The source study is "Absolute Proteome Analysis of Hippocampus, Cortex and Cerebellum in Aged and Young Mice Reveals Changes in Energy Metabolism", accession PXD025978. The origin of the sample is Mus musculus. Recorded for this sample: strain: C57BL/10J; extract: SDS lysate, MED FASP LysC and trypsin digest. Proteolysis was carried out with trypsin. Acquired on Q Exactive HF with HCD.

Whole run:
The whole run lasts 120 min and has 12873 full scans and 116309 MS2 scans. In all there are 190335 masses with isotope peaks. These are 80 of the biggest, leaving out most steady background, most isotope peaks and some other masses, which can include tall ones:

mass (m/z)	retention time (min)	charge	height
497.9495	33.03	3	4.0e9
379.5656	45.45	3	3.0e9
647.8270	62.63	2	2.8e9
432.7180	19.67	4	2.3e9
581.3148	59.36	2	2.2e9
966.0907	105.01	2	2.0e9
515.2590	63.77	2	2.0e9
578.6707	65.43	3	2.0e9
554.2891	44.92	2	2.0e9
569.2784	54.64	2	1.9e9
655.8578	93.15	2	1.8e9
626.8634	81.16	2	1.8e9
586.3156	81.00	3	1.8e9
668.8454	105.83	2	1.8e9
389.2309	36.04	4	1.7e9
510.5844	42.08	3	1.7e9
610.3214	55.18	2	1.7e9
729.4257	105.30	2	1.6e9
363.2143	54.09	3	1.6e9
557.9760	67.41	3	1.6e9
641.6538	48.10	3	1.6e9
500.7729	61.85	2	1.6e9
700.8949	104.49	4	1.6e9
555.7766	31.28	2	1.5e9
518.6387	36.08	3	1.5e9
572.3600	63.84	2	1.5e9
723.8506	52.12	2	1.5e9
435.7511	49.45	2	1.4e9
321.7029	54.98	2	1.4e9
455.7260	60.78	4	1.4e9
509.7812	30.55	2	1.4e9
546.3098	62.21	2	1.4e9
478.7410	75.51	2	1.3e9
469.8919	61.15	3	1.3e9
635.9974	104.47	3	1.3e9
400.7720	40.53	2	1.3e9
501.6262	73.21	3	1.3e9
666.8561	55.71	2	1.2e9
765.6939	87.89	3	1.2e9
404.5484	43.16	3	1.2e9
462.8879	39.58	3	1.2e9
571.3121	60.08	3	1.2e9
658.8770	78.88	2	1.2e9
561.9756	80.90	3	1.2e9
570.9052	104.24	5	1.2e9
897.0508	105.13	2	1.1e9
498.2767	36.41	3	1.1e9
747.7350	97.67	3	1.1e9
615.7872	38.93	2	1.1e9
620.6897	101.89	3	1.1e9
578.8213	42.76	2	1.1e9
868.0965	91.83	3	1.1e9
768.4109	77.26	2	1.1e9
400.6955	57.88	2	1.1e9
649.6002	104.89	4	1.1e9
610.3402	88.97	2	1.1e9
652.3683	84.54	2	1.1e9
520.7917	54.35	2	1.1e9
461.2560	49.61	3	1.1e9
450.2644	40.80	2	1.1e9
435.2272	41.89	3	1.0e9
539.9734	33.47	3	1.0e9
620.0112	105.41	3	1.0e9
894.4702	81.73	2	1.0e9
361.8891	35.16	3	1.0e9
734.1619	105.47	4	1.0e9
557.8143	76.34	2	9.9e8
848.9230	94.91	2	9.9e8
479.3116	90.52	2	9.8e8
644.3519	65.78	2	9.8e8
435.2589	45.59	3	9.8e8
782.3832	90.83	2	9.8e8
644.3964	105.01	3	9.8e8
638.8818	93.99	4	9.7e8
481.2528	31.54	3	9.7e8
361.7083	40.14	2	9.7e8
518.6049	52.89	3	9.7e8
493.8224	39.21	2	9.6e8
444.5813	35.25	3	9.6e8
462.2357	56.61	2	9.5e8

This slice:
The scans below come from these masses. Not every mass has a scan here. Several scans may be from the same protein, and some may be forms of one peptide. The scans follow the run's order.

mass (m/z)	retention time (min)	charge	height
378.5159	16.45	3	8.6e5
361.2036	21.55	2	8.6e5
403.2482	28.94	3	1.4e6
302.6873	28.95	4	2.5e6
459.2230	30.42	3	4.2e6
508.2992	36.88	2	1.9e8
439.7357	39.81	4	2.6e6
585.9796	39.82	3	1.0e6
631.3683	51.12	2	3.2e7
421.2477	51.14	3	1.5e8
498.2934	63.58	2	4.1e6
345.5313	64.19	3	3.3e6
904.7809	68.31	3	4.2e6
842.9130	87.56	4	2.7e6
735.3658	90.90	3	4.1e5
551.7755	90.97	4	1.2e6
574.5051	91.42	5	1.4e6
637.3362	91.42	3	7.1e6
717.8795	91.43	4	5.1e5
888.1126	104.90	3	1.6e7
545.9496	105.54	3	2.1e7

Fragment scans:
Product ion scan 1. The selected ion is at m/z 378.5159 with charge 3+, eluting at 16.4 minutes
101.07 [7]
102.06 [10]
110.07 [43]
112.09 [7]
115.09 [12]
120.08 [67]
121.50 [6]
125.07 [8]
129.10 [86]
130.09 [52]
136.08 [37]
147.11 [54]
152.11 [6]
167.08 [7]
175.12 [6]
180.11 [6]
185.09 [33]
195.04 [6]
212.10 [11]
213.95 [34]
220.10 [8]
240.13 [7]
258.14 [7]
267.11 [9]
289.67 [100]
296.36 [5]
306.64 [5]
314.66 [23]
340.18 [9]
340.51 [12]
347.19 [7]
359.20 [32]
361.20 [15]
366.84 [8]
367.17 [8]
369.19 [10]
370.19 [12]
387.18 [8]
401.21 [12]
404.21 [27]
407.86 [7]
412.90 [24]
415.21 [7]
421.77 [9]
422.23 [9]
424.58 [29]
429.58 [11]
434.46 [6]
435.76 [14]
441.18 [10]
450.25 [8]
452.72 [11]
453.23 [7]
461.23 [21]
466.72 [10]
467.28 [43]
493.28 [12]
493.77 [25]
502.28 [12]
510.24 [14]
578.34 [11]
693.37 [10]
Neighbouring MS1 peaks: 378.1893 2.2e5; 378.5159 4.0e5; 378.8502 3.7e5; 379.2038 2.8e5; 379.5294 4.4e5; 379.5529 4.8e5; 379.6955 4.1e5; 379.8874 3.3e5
Ion assignments:
immonium Q	101.07
immonium R-NH3	112.09
immonium F	120.08
y1-H2O	129.10
y1-NH3	130.09
y1	147.11
a2	185.09
y2-NH3	258.14
y4^2	289.67
y8^3	340.18
y5^2	347.19
y6^2	404.21
b4	441.18
y7-NH3^2	452.72
y7^2	461.23
y4	578.34
y5	693.37
Best candidate: DPNNDFRQK
Match confidence: 98%
Not ruled out: none found

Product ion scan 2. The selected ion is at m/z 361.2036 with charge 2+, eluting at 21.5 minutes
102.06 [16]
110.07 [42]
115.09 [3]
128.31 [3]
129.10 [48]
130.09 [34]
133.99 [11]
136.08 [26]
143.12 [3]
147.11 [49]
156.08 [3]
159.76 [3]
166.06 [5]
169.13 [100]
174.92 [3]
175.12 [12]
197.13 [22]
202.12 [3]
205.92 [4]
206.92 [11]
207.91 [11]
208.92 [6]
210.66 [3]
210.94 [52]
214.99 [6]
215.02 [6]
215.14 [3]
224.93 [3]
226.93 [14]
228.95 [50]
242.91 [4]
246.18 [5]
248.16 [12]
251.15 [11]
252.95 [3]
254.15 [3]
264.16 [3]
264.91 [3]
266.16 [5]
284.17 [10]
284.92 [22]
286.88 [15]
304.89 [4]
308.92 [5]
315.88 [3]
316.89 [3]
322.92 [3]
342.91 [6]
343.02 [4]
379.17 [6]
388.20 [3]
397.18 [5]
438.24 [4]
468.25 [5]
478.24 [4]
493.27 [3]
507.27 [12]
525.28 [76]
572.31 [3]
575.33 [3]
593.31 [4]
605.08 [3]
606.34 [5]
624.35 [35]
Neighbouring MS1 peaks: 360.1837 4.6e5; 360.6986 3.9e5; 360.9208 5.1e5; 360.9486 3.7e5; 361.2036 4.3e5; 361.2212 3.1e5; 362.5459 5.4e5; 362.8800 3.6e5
Ion assignments:
immonium H	110.07
y1-H2O	129.10
y1-NH3	130.09
y1	147.11
a2	169.13
b2	197.13
b3	254.15
y2-H2O	266.16
y2	284.17
int(GPSH)	379.17
y4	468.25
y5-H2O	507.27
y5	525.28
y6-H2O	606.34
y6	624.35
Best candidate: PVGPSHK
Match confidence: 98%
Not ruled out: none found

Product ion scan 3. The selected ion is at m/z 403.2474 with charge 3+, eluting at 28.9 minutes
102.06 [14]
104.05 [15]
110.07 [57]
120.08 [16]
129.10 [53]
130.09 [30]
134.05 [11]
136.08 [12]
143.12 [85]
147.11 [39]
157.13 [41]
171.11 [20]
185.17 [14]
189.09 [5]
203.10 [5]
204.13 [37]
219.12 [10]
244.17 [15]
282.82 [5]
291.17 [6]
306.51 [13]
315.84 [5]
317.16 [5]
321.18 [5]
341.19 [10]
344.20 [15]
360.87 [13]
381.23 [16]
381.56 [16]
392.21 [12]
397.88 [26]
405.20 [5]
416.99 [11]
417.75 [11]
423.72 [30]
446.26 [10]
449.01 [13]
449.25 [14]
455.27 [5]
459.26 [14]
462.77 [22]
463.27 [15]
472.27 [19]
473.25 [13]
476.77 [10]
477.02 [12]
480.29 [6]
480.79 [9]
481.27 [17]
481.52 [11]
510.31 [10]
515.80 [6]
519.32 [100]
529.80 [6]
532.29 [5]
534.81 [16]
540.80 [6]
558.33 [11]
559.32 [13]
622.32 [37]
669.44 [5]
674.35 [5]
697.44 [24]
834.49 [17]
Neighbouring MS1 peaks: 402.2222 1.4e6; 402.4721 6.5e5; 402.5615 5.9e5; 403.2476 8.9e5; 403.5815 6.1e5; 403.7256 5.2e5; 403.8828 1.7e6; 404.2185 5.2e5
Ion assignments:
immonium H	110.07
y1-H2O	129.10
y1-NH3	130.09
a2	143.12
y1	147.11
b2	171.11
y2	204.13
y3	341.19
y9^2	462.77
y10-H2O^2	510.31
y10^2	519.32
a7	669.44
b7	697.44
Best candidate: AVLLRSGGLHGK
Match confidence: 99%
Not ruled out: none found

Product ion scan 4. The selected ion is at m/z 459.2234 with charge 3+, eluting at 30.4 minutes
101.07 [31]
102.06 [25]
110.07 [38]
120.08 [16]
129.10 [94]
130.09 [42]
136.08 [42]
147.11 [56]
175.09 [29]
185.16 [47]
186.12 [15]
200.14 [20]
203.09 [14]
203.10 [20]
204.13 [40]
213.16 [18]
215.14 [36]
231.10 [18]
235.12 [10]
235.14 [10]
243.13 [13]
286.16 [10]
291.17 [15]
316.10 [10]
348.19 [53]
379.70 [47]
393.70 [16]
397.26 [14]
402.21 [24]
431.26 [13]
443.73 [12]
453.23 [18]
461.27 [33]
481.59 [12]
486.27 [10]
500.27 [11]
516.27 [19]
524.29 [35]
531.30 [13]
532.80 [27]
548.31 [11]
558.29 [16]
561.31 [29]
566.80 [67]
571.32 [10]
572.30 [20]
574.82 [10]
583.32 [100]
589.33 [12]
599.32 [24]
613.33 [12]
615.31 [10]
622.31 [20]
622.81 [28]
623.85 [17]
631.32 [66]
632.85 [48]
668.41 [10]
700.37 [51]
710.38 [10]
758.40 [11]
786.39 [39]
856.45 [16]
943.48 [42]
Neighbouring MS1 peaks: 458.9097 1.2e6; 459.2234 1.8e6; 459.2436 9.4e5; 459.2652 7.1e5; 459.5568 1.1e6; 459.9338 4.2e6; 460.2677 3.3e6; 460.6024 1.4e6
Ion assignments:
immonium E	102.06
immonium H	110.07
y1-H2O	129.10
y1-NH3	130.09
y1	147.11
a2	175.09
b2	203.09
y3	397.26
y5	599.32
y6	700.37
y8	856.45
y9	943.48
Best candidate: VCTESGVTSDHLK
Match confidence: 99%
Not ruled out: none found

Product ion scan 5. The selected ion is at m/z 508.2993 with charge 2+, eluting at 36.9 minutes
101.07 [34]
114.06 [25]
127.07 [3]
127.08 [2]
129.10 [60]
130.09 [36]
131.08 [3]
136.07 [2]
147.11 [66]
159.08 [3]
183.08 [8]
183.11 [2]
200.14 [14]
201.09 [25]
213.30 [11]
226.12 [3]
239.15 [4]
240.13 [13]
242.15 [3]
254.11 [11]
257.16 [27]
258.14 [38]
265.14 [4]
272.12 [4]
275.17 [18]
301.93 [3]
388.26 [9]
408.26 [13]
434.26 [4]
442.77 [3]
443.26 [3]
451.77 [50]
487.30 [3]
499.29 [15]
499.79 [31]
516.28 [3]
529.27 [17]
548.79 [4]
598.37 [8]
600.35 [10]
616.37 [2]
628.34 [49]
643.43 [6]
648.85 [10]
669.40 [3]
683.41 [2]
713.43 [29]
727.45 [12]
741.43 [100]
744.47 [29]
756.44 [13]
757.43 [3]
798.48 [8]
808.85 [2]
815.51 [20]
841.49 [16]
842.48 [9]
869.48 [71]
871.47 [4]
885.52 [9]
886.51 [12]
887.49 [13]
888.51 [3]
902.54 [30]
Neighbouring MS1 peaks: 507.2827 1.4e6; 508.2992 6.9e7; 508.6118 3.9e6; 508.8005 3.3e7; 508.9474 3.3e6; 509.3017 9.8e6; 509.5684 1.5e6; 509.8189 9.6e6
Ion assignments:
immonium Q	101.07
b1	114.06
y1-H2O	129.10
y1-NH3	130.09
int(SA-CO)	131.08
y1	147.11
int(SA)	159.08
b2-H2O	183.08
b2	201.09
int(IQ)	242.15
b3-H2O	254.11
y2-H2O	257.16
y2-NH3	258.14
b5^2	265.14
b3	272.12
y2	275.17
y3	388.26
y7^2	408.26
y8-H2O^2	442.77
y8-NH3^2	443.26
y8^2	451.77
prec-H2O^2	499.29
prec-NH3^2	499.79
b5	529.27
a6	600.35
b6	628.34
y5	643.43
a7	713.43
y6-NH3	727.45
b7	741.43
y6	744.47
y7-NH3	798.48
y7	815.51
a8	841.49
b8	869.48
y8-NH3	885.52
y8	902.54
Best candidate: (ac)-ASATRVIQK
Match confidence: 99%
Not ruled out: none found

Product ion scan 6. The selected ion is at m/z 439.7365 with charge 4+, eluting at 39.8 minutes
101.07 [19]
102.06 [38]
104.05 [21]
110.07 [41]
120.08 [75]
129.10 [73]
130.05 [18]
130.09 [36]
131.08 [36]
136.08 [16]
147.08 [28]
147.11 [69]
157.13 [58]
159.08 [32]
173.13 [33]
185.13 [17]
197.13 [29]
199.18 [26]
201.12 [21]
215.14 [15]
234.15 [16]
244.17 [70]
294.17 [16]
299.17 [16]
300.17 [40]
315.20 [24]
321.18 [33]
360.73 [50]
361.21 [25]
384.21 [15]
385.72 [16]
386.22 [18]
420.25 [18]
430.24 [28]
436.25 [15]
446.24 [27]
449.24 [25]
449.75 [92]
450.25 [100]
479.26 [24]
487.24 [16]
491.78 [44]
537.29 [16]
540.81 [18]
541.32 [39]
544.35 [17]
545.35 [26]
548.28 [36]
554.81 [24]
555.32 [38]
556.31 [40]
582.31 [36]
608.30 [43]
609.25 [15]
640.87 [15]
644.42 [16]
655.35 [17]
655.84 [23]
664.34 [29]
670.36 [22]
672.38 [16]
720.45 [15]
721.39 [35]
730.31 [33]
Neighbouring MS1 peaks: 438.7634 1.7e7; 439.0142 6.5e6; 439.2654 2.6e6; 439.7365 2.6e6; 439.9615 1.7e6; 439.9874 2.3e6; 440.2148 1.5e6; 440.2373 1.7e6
Ion assignments:
immonium Q	101.07
immonium E	102.06
immonium M	104.05
immonium F	120.08
y1-H2O	129.10
y1-NH3	130.09
y1	147.11
a2	157.13
b2	185.13
y2	244.17
b8^3	294.17
y3	315.20
y4	446.24
y9^2	487.24
y15^3	548.28
b11^2	582.31
b6	655.35
b12^2	655.84
Best candidate: LAREGQKPPEGFMAPK
Match confidence: 99%
Not ruled out: none found

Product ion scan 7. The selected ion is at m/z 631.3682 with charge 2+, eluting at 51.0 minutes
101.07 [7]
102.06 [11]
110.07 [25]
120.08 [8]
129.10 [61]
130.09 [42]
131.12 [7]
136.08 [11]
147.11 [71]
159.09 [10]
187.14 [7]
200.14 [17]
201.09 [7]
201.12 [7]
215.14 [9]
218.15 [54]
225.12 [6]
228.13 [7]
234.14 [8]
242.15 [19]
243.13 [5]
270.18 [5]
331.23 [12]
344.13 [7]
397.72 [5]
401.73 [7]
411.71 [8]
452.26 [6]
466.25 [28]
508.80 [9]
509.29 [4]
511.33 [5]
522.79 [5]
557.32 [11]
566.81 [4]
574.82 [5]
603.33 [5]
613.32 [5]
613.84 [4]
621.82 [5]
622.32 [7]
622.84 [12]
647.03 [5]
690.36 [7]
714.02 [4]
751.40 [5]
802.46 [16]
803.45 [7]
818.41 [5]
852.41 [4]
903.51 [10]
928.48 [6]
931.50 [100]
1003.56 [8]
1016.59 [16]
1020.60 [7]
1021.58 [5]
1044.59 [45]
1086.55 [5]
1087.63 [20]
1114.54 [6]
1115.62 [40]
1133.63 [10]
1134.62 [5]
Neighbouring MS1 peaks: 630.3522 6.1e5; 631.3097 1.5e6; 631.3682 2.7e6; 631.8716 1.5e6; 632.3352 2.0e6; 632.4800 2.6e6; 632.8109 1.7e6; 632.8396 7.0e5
Ion assignments:
immonium Q	101.07
immonium E	102.06
y1-H2O	129.10
y1-NH3	130.09
immonium Y	136.08
y1	147.11
y2-H2O	200.14
y2-NH3	201.12
int(EI-CO)	215.14
y2	218.15
b2-NH3	225.12
b2	242.15
int(EI)	243.13
y3	331.23
b6^2	401.73
b7^2	466.25
b4	511.33
y9^2	574.82
y6	751.40
b6	802.46
a7	903.51
b7	931.50
y8-NH3	1003.56
a8	1016.59
b8	1044.59
a9	1087.63
b9	1115.62
Best candidate: LQLRYQEIAK
Match confidence: 99%
Not ruled out: none found

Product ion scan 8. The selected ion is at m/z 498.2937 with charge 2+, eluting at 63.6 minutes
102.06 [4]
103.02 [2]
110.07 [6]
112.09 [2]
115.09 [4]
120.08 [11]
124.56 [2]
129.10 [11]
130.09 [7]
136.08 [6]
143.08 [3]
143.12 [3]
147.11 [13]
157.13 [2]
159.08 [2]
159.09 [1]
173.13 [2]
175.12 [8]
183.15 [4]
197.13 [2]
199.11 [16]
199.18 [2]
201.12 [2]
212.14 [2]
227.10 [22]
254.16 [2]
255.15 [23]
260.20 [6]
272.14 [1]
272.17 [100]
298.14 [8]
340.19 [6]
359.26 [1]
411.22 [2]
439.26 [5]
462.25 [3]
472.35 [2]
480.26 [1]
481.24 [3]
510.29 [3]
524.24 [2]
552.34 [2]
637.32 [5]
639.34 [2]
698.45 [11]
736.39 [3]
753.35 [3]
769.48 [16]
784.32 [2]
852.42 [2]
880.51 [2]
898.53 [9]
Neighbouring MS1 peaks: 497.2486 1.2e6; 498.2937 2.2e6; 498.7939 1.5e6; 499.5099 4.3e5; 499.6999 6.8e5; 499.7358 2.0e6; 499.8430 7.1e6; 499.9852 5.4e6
Ion assignments:
immonium E	102.06
y1-H2O	129.10
y1-NH3	130.09
y1	147.11
a2	199.11
b2	227.10
y2	260.20
b3	298.14
int(PEL)	340.19
y3	359.26
int(PELV)	439.26
y4	472.35
b5	524.24
int(PELVL)	552.34
b6	637.32
y6	698.45
b7	736.39
y7	769.48
y8-H2O	880.51
y8	898.53
Best candidate: PEAPELVLK
Match confidence: 99%
Not ruled out: none found

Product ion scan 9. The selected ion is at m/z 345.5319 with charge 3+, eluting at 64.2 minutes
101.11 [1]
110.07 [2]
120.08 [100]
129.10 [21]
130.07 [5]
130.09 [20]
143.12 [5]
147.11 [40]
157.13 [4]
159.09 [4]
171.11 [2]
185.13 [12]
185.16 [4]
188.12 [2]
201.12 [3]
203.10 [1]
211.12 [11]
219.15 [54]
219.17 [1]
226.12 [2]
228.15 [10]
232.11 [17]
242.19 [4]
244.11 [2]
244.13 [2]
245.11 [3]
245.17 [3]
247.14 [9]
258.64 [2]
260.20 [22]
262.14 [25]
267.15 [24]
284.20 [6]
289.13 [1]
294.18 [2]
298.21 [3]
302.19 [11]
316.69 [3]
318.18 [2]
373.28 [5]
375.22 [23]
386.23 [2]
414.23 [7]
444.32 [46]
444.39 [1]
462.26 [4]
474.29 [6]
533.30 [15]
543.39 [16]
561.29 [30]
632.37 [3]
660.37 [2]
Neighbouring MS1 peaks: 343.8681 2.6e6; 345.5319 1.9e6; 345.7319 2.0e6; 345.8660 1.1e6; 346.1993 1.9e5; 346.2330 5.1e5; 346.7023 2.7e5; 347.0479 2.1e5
Ion assignments:
immonium K	101.11
immonium F	120.08
y1-H2O	129.10
y1-NH3	130.09
y1	147.11
immonium W	159.09
y3^2	188.12
b2-NH3	211.12
int(FV-CO)	219.15
b2	228.15
y2-H2O	244.13
y2-NH3	245.11
int(FV)	247.14
y2	262.14
y3	375.22
a3	386.23
b3	414.23
y4	474.29
a4	533.30
b4	561.29
a5	632.37
b5	660.37
Best candidate: ARWFVLDK
Match confidence: 99%
Not ruled out: none found

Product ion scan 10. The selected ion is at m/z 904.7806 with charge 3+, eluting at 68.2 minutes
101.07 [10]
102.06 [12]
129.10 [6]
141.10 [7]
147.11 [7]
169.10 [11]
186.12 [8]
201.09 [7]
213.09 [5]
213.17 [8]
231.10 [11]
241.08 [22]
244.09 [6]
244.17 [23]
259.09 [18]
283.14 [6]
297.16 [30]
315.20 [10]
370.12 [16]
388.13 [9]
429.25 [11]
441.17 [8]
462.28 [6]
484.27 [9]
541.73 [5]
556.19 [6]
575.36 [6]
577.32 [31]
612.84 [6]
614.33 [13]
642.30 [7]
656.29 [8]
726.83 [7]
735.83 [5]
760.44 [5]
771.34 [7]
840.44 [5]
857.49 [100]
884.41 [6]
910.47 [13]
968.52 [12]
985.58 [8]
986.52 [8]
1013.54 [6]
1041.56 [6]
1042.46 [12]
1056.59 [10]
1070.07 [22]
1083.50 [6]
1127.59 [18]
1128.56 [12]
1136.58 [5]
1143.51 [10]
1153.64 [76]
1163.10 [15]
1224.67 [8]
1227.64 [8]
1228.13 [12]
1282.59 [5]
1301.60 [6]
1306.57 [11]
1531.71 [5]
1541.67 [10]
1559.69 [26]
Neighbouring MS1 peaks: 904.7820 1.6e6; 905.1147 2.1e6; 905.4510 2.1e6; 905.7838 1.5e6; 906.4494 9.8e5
Ion assignments:
immonium Q	101.07
a1	102.06
y1-H2O	129.10
int(AP-CO)	141.10
y1	147.11
int(AP)	169.10
int(EA)	201.09
a2	231.10
b2-H2O	241.08
int(ADG)	244.09
y2	244.17
b2	259.09
int(QPG)	283.14
int(PAQ)	297.16
y3	315.20
b3-H2O	370.12
b3	388.13
y8^2	429.25
y4	462.28
b11-H2O^2	541.73
b5-H2O	556.19
y5	575.36
y11^2	577.32
y12^2	612.84
int(PGQLFA)	614.33
b15-H2O^2	735.83
y7	760.44
y8	857.49
y9-NH3	968.52
y21^2	1041.56
y10	1056.59
y22^2	1070.07
y23^2	1127.59
y11	1153.64
y24^2	1163.10
y12	1224.67
a16	1531.71
b16-H2O	1541.67
b16	1559.69
Best candidate: EEEADGGGQARLSSTAPAQPGQLFAPK
Match confidence: 99%
Not ruled out: none found

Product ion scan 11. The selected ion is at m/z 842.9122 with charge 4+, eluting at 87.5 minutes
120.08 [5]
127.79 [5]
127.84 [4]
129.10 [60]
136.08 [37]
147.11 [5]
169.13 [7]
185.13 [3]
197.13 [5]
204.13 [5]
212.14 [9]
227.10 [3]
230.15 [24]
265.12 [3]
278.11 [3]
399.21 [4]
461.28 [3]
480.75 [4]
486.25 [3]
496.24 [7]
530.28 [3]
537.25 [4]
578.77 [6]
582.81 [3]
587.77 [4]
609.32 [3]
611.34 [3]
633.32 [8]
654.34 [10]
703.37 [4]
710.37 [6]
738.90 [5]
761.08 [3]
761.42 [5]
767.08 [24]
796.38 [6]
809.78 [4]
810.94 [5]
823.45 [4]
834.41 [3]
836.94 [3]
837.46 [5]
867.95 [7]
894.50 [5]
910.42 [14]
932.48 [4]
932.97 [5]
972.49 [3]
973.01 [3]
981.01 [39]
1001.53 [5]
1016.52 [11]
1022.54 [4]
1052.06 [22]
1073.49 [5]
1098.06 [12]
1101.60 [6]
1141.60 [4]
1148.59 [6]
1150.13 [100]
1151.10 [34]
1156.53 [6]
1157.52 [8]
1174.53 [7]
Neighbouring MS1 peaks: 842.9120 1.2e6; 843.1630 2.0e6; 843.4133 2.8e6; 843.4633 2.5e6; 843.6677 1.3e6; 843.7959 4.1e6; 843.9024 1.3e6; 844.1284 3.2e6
Ion assignments:
immonium F	120.08
y1-H2O	129.10
immonium Y	136.08
y1	147.11
y4	461.28
b4	486.25
b8^2	537.25
b9-H2O^2	578.77
b9^2	587.77
b5	633.32
y17^3	654.34
y7	761.42
b6	796.38
y15^2	867.95
b7	910.42
y16^2	932.48
y17-NH3^2	972.49
y17^2	981.01
y18^2	1016.52
b8	1073.49
y19^2	1098.06
b9-H2O	1156.53
b9-NH3	1157.52
b9	1174.53
Best candidate: RTPMFYNYTYAPEDTEVLRPYSNVSNLK
Match confidence: 90%
Not ruled out: none found
Likely also present: TKPVTGNLRPEEALQALTIYEGK, 3+, precursor 843.46. Ions: y2 204.13, b2 230.15, y4 496.24, y5 609.32, y6 710.37, y7 823.45, y8 894.50

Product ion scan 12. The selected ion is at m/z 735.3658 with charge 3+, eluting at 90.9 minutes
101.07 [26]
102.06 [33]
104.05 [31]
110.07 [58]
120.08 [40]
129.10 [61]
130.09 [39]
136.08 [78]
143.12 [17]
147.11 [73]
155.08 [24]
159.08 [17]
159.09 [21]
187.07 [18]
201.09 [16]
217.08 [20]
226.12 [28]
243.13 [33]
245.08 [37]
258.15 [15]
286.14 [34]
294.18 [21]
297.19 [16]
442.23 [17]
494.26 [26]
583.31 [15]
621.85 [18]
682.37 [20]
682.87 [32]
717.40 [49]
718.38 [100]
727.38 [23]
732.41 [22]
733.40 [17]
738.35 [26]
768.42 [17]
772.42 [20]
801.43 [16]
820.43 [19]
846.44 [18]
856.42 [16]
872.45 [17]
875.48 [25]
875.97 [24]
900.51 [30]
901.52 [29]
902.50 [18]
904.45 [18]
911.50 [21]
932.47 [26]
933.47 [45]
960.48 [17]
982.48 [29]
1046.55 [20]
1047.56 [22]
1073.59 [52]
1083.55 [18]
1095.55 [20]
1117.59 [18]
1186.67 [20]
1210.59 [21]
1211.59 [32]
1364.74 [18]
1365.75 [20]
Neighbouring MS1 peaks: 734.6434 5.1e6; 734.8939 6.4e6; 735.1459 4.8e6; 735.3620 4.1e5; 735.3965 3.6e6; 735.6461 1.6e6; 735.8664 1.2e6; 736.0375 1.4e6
Ion assignments:
a1	101.07
immonium E	102.06
immonium M	104.05
immonium H	110.07
immonium F	120.08
y1-H2O	129.10
y1-NH3	130.09
y1	147.11
immonium W	159.09
y2-H2O	258.15
b9^2	583.31
b6	801.43
b13^2	820.43
b7	900.51
y15^2	960.48
Best candidate: QRFQQLVHQMTELCWEK
Match confidence: 90%
Not ruled out: none found

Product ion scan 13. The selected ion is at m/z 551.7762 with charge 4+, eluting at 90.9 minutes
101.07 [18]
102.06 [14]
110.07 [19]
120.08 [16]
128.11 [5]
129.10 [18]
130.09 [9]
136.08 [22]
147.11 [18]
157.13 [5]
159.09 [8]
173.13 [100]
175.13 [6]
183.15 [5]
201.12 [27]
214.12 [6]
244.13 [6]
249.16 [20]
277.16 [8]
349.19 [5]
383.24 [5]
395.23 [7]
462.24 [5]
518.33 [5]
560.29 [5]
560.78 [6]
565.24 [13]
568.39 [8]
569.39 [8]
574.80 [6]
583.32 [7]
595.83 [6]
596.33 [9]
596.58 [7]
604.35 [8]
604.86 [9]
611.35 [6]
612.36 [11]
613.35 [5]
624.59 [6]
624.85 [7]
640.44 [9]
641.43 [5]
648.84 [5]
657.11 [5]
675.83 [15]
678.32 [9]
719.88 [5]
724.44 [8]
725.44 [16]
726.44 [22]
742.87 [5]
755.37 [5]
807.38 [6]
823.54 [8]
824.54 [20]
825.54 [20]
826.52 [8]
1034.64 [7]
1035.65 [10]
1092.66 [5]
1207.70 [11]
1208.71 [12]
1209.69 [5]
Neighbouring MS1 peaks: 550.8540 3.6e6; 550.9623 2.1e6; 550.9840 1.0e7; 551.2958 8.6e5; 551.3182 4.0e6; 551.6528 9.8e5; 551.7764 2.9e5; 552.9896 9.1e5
Ion assignments:
a1	101.07
immonium E	102.06
immonium H	110.07
immonium F	120.08
y1-H2O	129.10
y1-NH3	130.09
y1	147.11
immonium W	159.09
y3	462.24
b4	560.29
y4	565.24
b9-NH3^2	574.80
b9^2	583.32
b10^2	648.84
y5	678.32
b12-NH3^2	755.37
y6	807.38
Best candidate: QRFQQLVHQMTELCWEK
Match confidence: 99%
Not ruled out: none found

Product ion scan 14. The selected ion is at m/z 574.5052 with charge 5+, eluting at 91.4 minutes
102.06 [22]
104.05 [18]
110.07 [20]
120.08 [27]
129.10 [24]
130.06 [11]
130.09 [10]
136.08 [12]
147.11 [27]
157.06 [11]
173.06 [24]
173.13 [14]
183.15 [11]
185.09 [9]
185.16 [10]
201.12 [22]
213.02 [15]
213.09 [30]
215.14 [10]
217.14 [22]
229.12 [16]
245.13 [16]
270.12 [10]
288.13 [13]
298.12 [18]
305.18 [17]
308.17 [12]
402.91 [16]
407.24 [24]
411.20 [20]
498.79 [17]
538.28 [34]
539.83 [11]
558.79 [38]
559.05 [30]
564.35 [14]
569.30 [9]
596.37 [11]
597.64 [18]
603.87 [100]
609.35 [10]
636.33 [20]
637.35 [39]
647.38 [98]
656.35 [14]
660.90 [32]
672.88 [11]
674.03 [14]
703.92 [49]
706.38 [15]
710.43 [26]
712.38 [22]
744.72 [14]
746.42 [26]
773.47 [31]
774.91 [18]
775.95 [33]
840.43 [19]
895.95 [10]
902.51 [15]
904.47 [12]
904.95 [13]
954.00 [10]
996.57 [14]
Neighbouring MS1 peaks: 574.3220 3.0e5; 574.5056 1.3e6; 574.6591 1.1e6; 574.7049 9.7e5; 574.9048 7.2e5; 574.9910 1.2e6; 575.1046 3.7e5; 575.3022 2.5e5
Ion assignments:
immonium E	102.06
immonium M	104.05
immonium H	110.07
y1-H2O	129.10
y1-NH3	130.09
y1	147.11
b3	308.17
b4	407.24
b5	538.28
a6	609.35
y16^3	636.33
b6	637.35
y5	656.35
y17^3	674.03
y12^2	706.38
y19^3	744.72
y13^2	774.91
y14^2	840.43
y15-NH3^2	895.95
y15^2	904.47
y16^2	954.00
Best candidate: GLHVMVPDIVQMHIETLEAVHRESK
Match confidence: 99%
Not ruled out: none found

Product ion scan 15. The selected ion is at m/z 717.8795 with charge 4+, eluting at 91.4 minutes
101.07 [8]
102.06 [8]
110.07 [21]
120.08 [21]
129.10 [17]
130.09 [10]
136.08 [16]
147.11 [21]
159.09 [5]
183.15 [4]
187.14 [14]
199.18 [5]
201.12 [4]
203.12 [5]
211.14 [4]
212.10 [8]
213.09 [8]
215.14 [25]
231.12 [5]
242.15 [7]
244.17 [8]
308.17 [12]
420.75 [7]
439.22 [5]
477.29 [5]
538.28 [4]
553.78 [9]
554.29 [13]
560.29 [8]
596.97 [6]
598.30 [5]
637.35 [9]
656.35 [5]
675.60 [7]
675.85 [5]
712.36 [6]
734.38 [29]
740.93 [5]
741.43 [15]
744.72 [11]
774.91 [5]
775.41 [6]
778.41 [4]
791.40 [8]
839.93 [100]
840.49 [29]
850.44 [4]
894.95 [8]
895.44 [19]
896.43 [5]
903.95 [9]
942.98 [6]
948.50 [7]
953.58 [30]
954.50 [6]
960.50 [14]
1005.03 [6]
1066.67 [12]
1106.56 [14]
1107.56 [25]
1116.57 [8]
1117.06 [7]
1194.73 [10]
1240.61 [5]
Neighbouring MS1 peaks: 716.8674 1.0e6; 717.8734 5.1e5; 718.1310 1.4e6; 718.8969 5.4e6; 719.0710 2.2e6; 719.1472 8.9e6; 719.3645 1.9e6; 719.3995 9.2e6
Same neutral mass as scan 14, in a different charge state and at about the same time. Shared peaks include scan 14's b3, b5, b6, y1, y5, y13^2 and y19^3.
Ion assignments:
immonium Q	101.07
immonium E	102.06
immonium H	110.07
y1-H2O	129.10
y1-NH3	130.09
y1	147.11
b3	308.17
b5	538.28
b6	637.35
y5	656.35
y18^3	712.36
y19^3	744.72
y13^2	774.91
y13^2 isotope	775.41
b15^2	850.44
y15-H2O^2	895.44
b17-H2O^2	948.50
y19-H2O^2	1107.56
y19^2	1116.57
Best candidate: GLHVMVPDIVQMHIETLEAVHRESK
Match confidence: 90%
Not ruled out: none found

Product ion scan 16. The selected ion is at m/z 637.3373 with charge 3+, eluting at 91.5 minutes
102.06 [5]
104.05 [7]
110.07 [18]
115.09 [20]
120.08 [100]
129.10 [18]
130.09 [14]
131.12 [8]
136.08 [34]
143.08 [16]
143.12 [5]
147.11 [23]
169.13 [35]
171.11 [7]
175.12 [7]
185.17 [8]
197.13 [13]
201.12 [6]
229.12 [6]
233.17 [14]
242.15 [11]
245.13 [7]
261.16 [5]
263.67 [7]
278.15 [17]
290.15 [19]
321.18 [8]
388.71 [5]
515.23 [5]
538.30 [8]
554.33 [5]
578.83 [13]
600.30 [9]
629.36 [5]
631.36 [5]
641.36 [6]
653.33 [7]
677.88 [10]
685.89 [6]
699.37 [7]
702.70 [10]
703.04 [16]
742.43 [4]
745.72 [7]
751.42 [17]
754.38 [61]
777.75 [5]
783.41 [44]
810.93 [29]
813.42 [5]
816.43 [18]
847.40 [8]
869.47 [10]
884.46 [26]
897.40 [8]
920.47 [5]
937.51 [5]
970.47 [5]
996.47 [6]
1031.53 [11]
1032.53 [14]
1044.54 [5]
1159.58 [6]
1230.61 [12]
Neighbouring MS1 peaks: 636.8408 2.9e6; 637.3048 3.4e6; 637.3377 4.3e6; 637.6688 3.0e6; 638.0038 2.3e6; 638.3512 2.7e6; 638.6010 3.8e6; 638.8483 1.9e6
Ion assignments:
immonium E	102.06
immonium M	104.05
a2	115.09
immonium F	120.08
y1-H2O	129.10
y1-NH3	130.09
b2	143.08
int(LG-CO)	143.12
y1	147.11
int(LG)	171.11
int(VE-CO)	201.12
int(VE)	229.12
int(FL-CO)	233.17
int(FL)	261.16
y2	278.15
b3	290.15
y4	538.30
y5	653.33
y13^2	754.38
y14^2	810.93
y15^2	884.46
y7	897.40
y8	996.47
Best candidate: AAFLGQRGLVEDDFLMK
Match confidence: 99%
Not ruled out: none found

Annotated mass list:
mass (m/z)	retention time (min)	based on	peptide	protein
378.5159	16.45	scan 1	DPNNDFRQK	Txndc17
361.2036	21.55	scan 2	PVGPSHK	Ndufa7
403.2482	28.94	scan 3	AVLLRSGGLHGK	Sbf1
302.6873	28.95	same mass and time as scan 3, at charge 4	AVLLRSGGLHGK	Sbf1
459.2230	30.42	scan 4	VCTESGVTSDHLK	Sbf1
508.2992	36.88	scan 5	(ac)-ASATRVIQK	Ndufa7
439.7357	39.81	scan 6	LAREGQKPPEGFMAPK	Papss1
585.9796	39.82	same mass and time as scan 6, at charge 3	LAREGQKPPEGFMAPK	Papss1
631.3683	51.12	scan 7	LQLRYQEIAK	Ndufa7
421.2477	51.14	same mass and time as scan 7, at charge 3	LQLRYQEIAK	Ndufa7
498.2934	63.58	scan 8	PEAPELVLK	Papss1
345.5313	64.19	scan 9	ARWFVLDK	Sbf1
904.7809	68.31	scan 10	EEEADGGGQARLSSTAPAQPGQLFAPK	Sbf1
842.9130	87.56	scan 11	RTPMFYNYTYAPEDTEVLRPYSNVSNLK	Sbf1
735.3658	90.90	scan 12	QRFQQLVHQMTELCWEK	Timm8a1
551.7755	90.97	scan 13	QRFQQLVHQMTELCWEK	Timm8a1
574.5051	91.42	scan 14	GLHVMVPDIVQMHIETLEAVHRESK	Sbf1
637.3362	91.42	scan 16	AAFLGQRGLVEDDFLMK	Sbf1
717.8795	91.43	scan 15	GLHVMVPDIVQMHIETLEAVHRESK	Sbf1
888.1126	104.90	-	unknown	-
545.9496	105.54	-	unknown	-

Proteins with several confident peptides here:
- Scans 2, 5 and 7: 3 peptides of NADH dehydrogenase [ubiquinone] 1 alpha subcomplex subunit 7 (Ndufa7, Q9Z1P6). These scans cover residues 2-10, 24-33 and 42-48 of its 113 residues.
- Scans 3, 4, 9, 10, 11, 14, 15 and 16: 7 peptides of Myotubularin-related protein 5 (Sbf1, Q6ZPE2). These scans cover residues 105-131, 402-418, 837-874, 1204-1215, 1563-1590 and 1780-1787 of its 1867 residues.
- Scans 6 and 8: 2 peptides of Bifunctional 3'-phosphoadenosine 5'-phosphosulfate synthase 1 (Papss1, Q60967). These scans cover residues 195-203 and 594-609 of its 624 residues.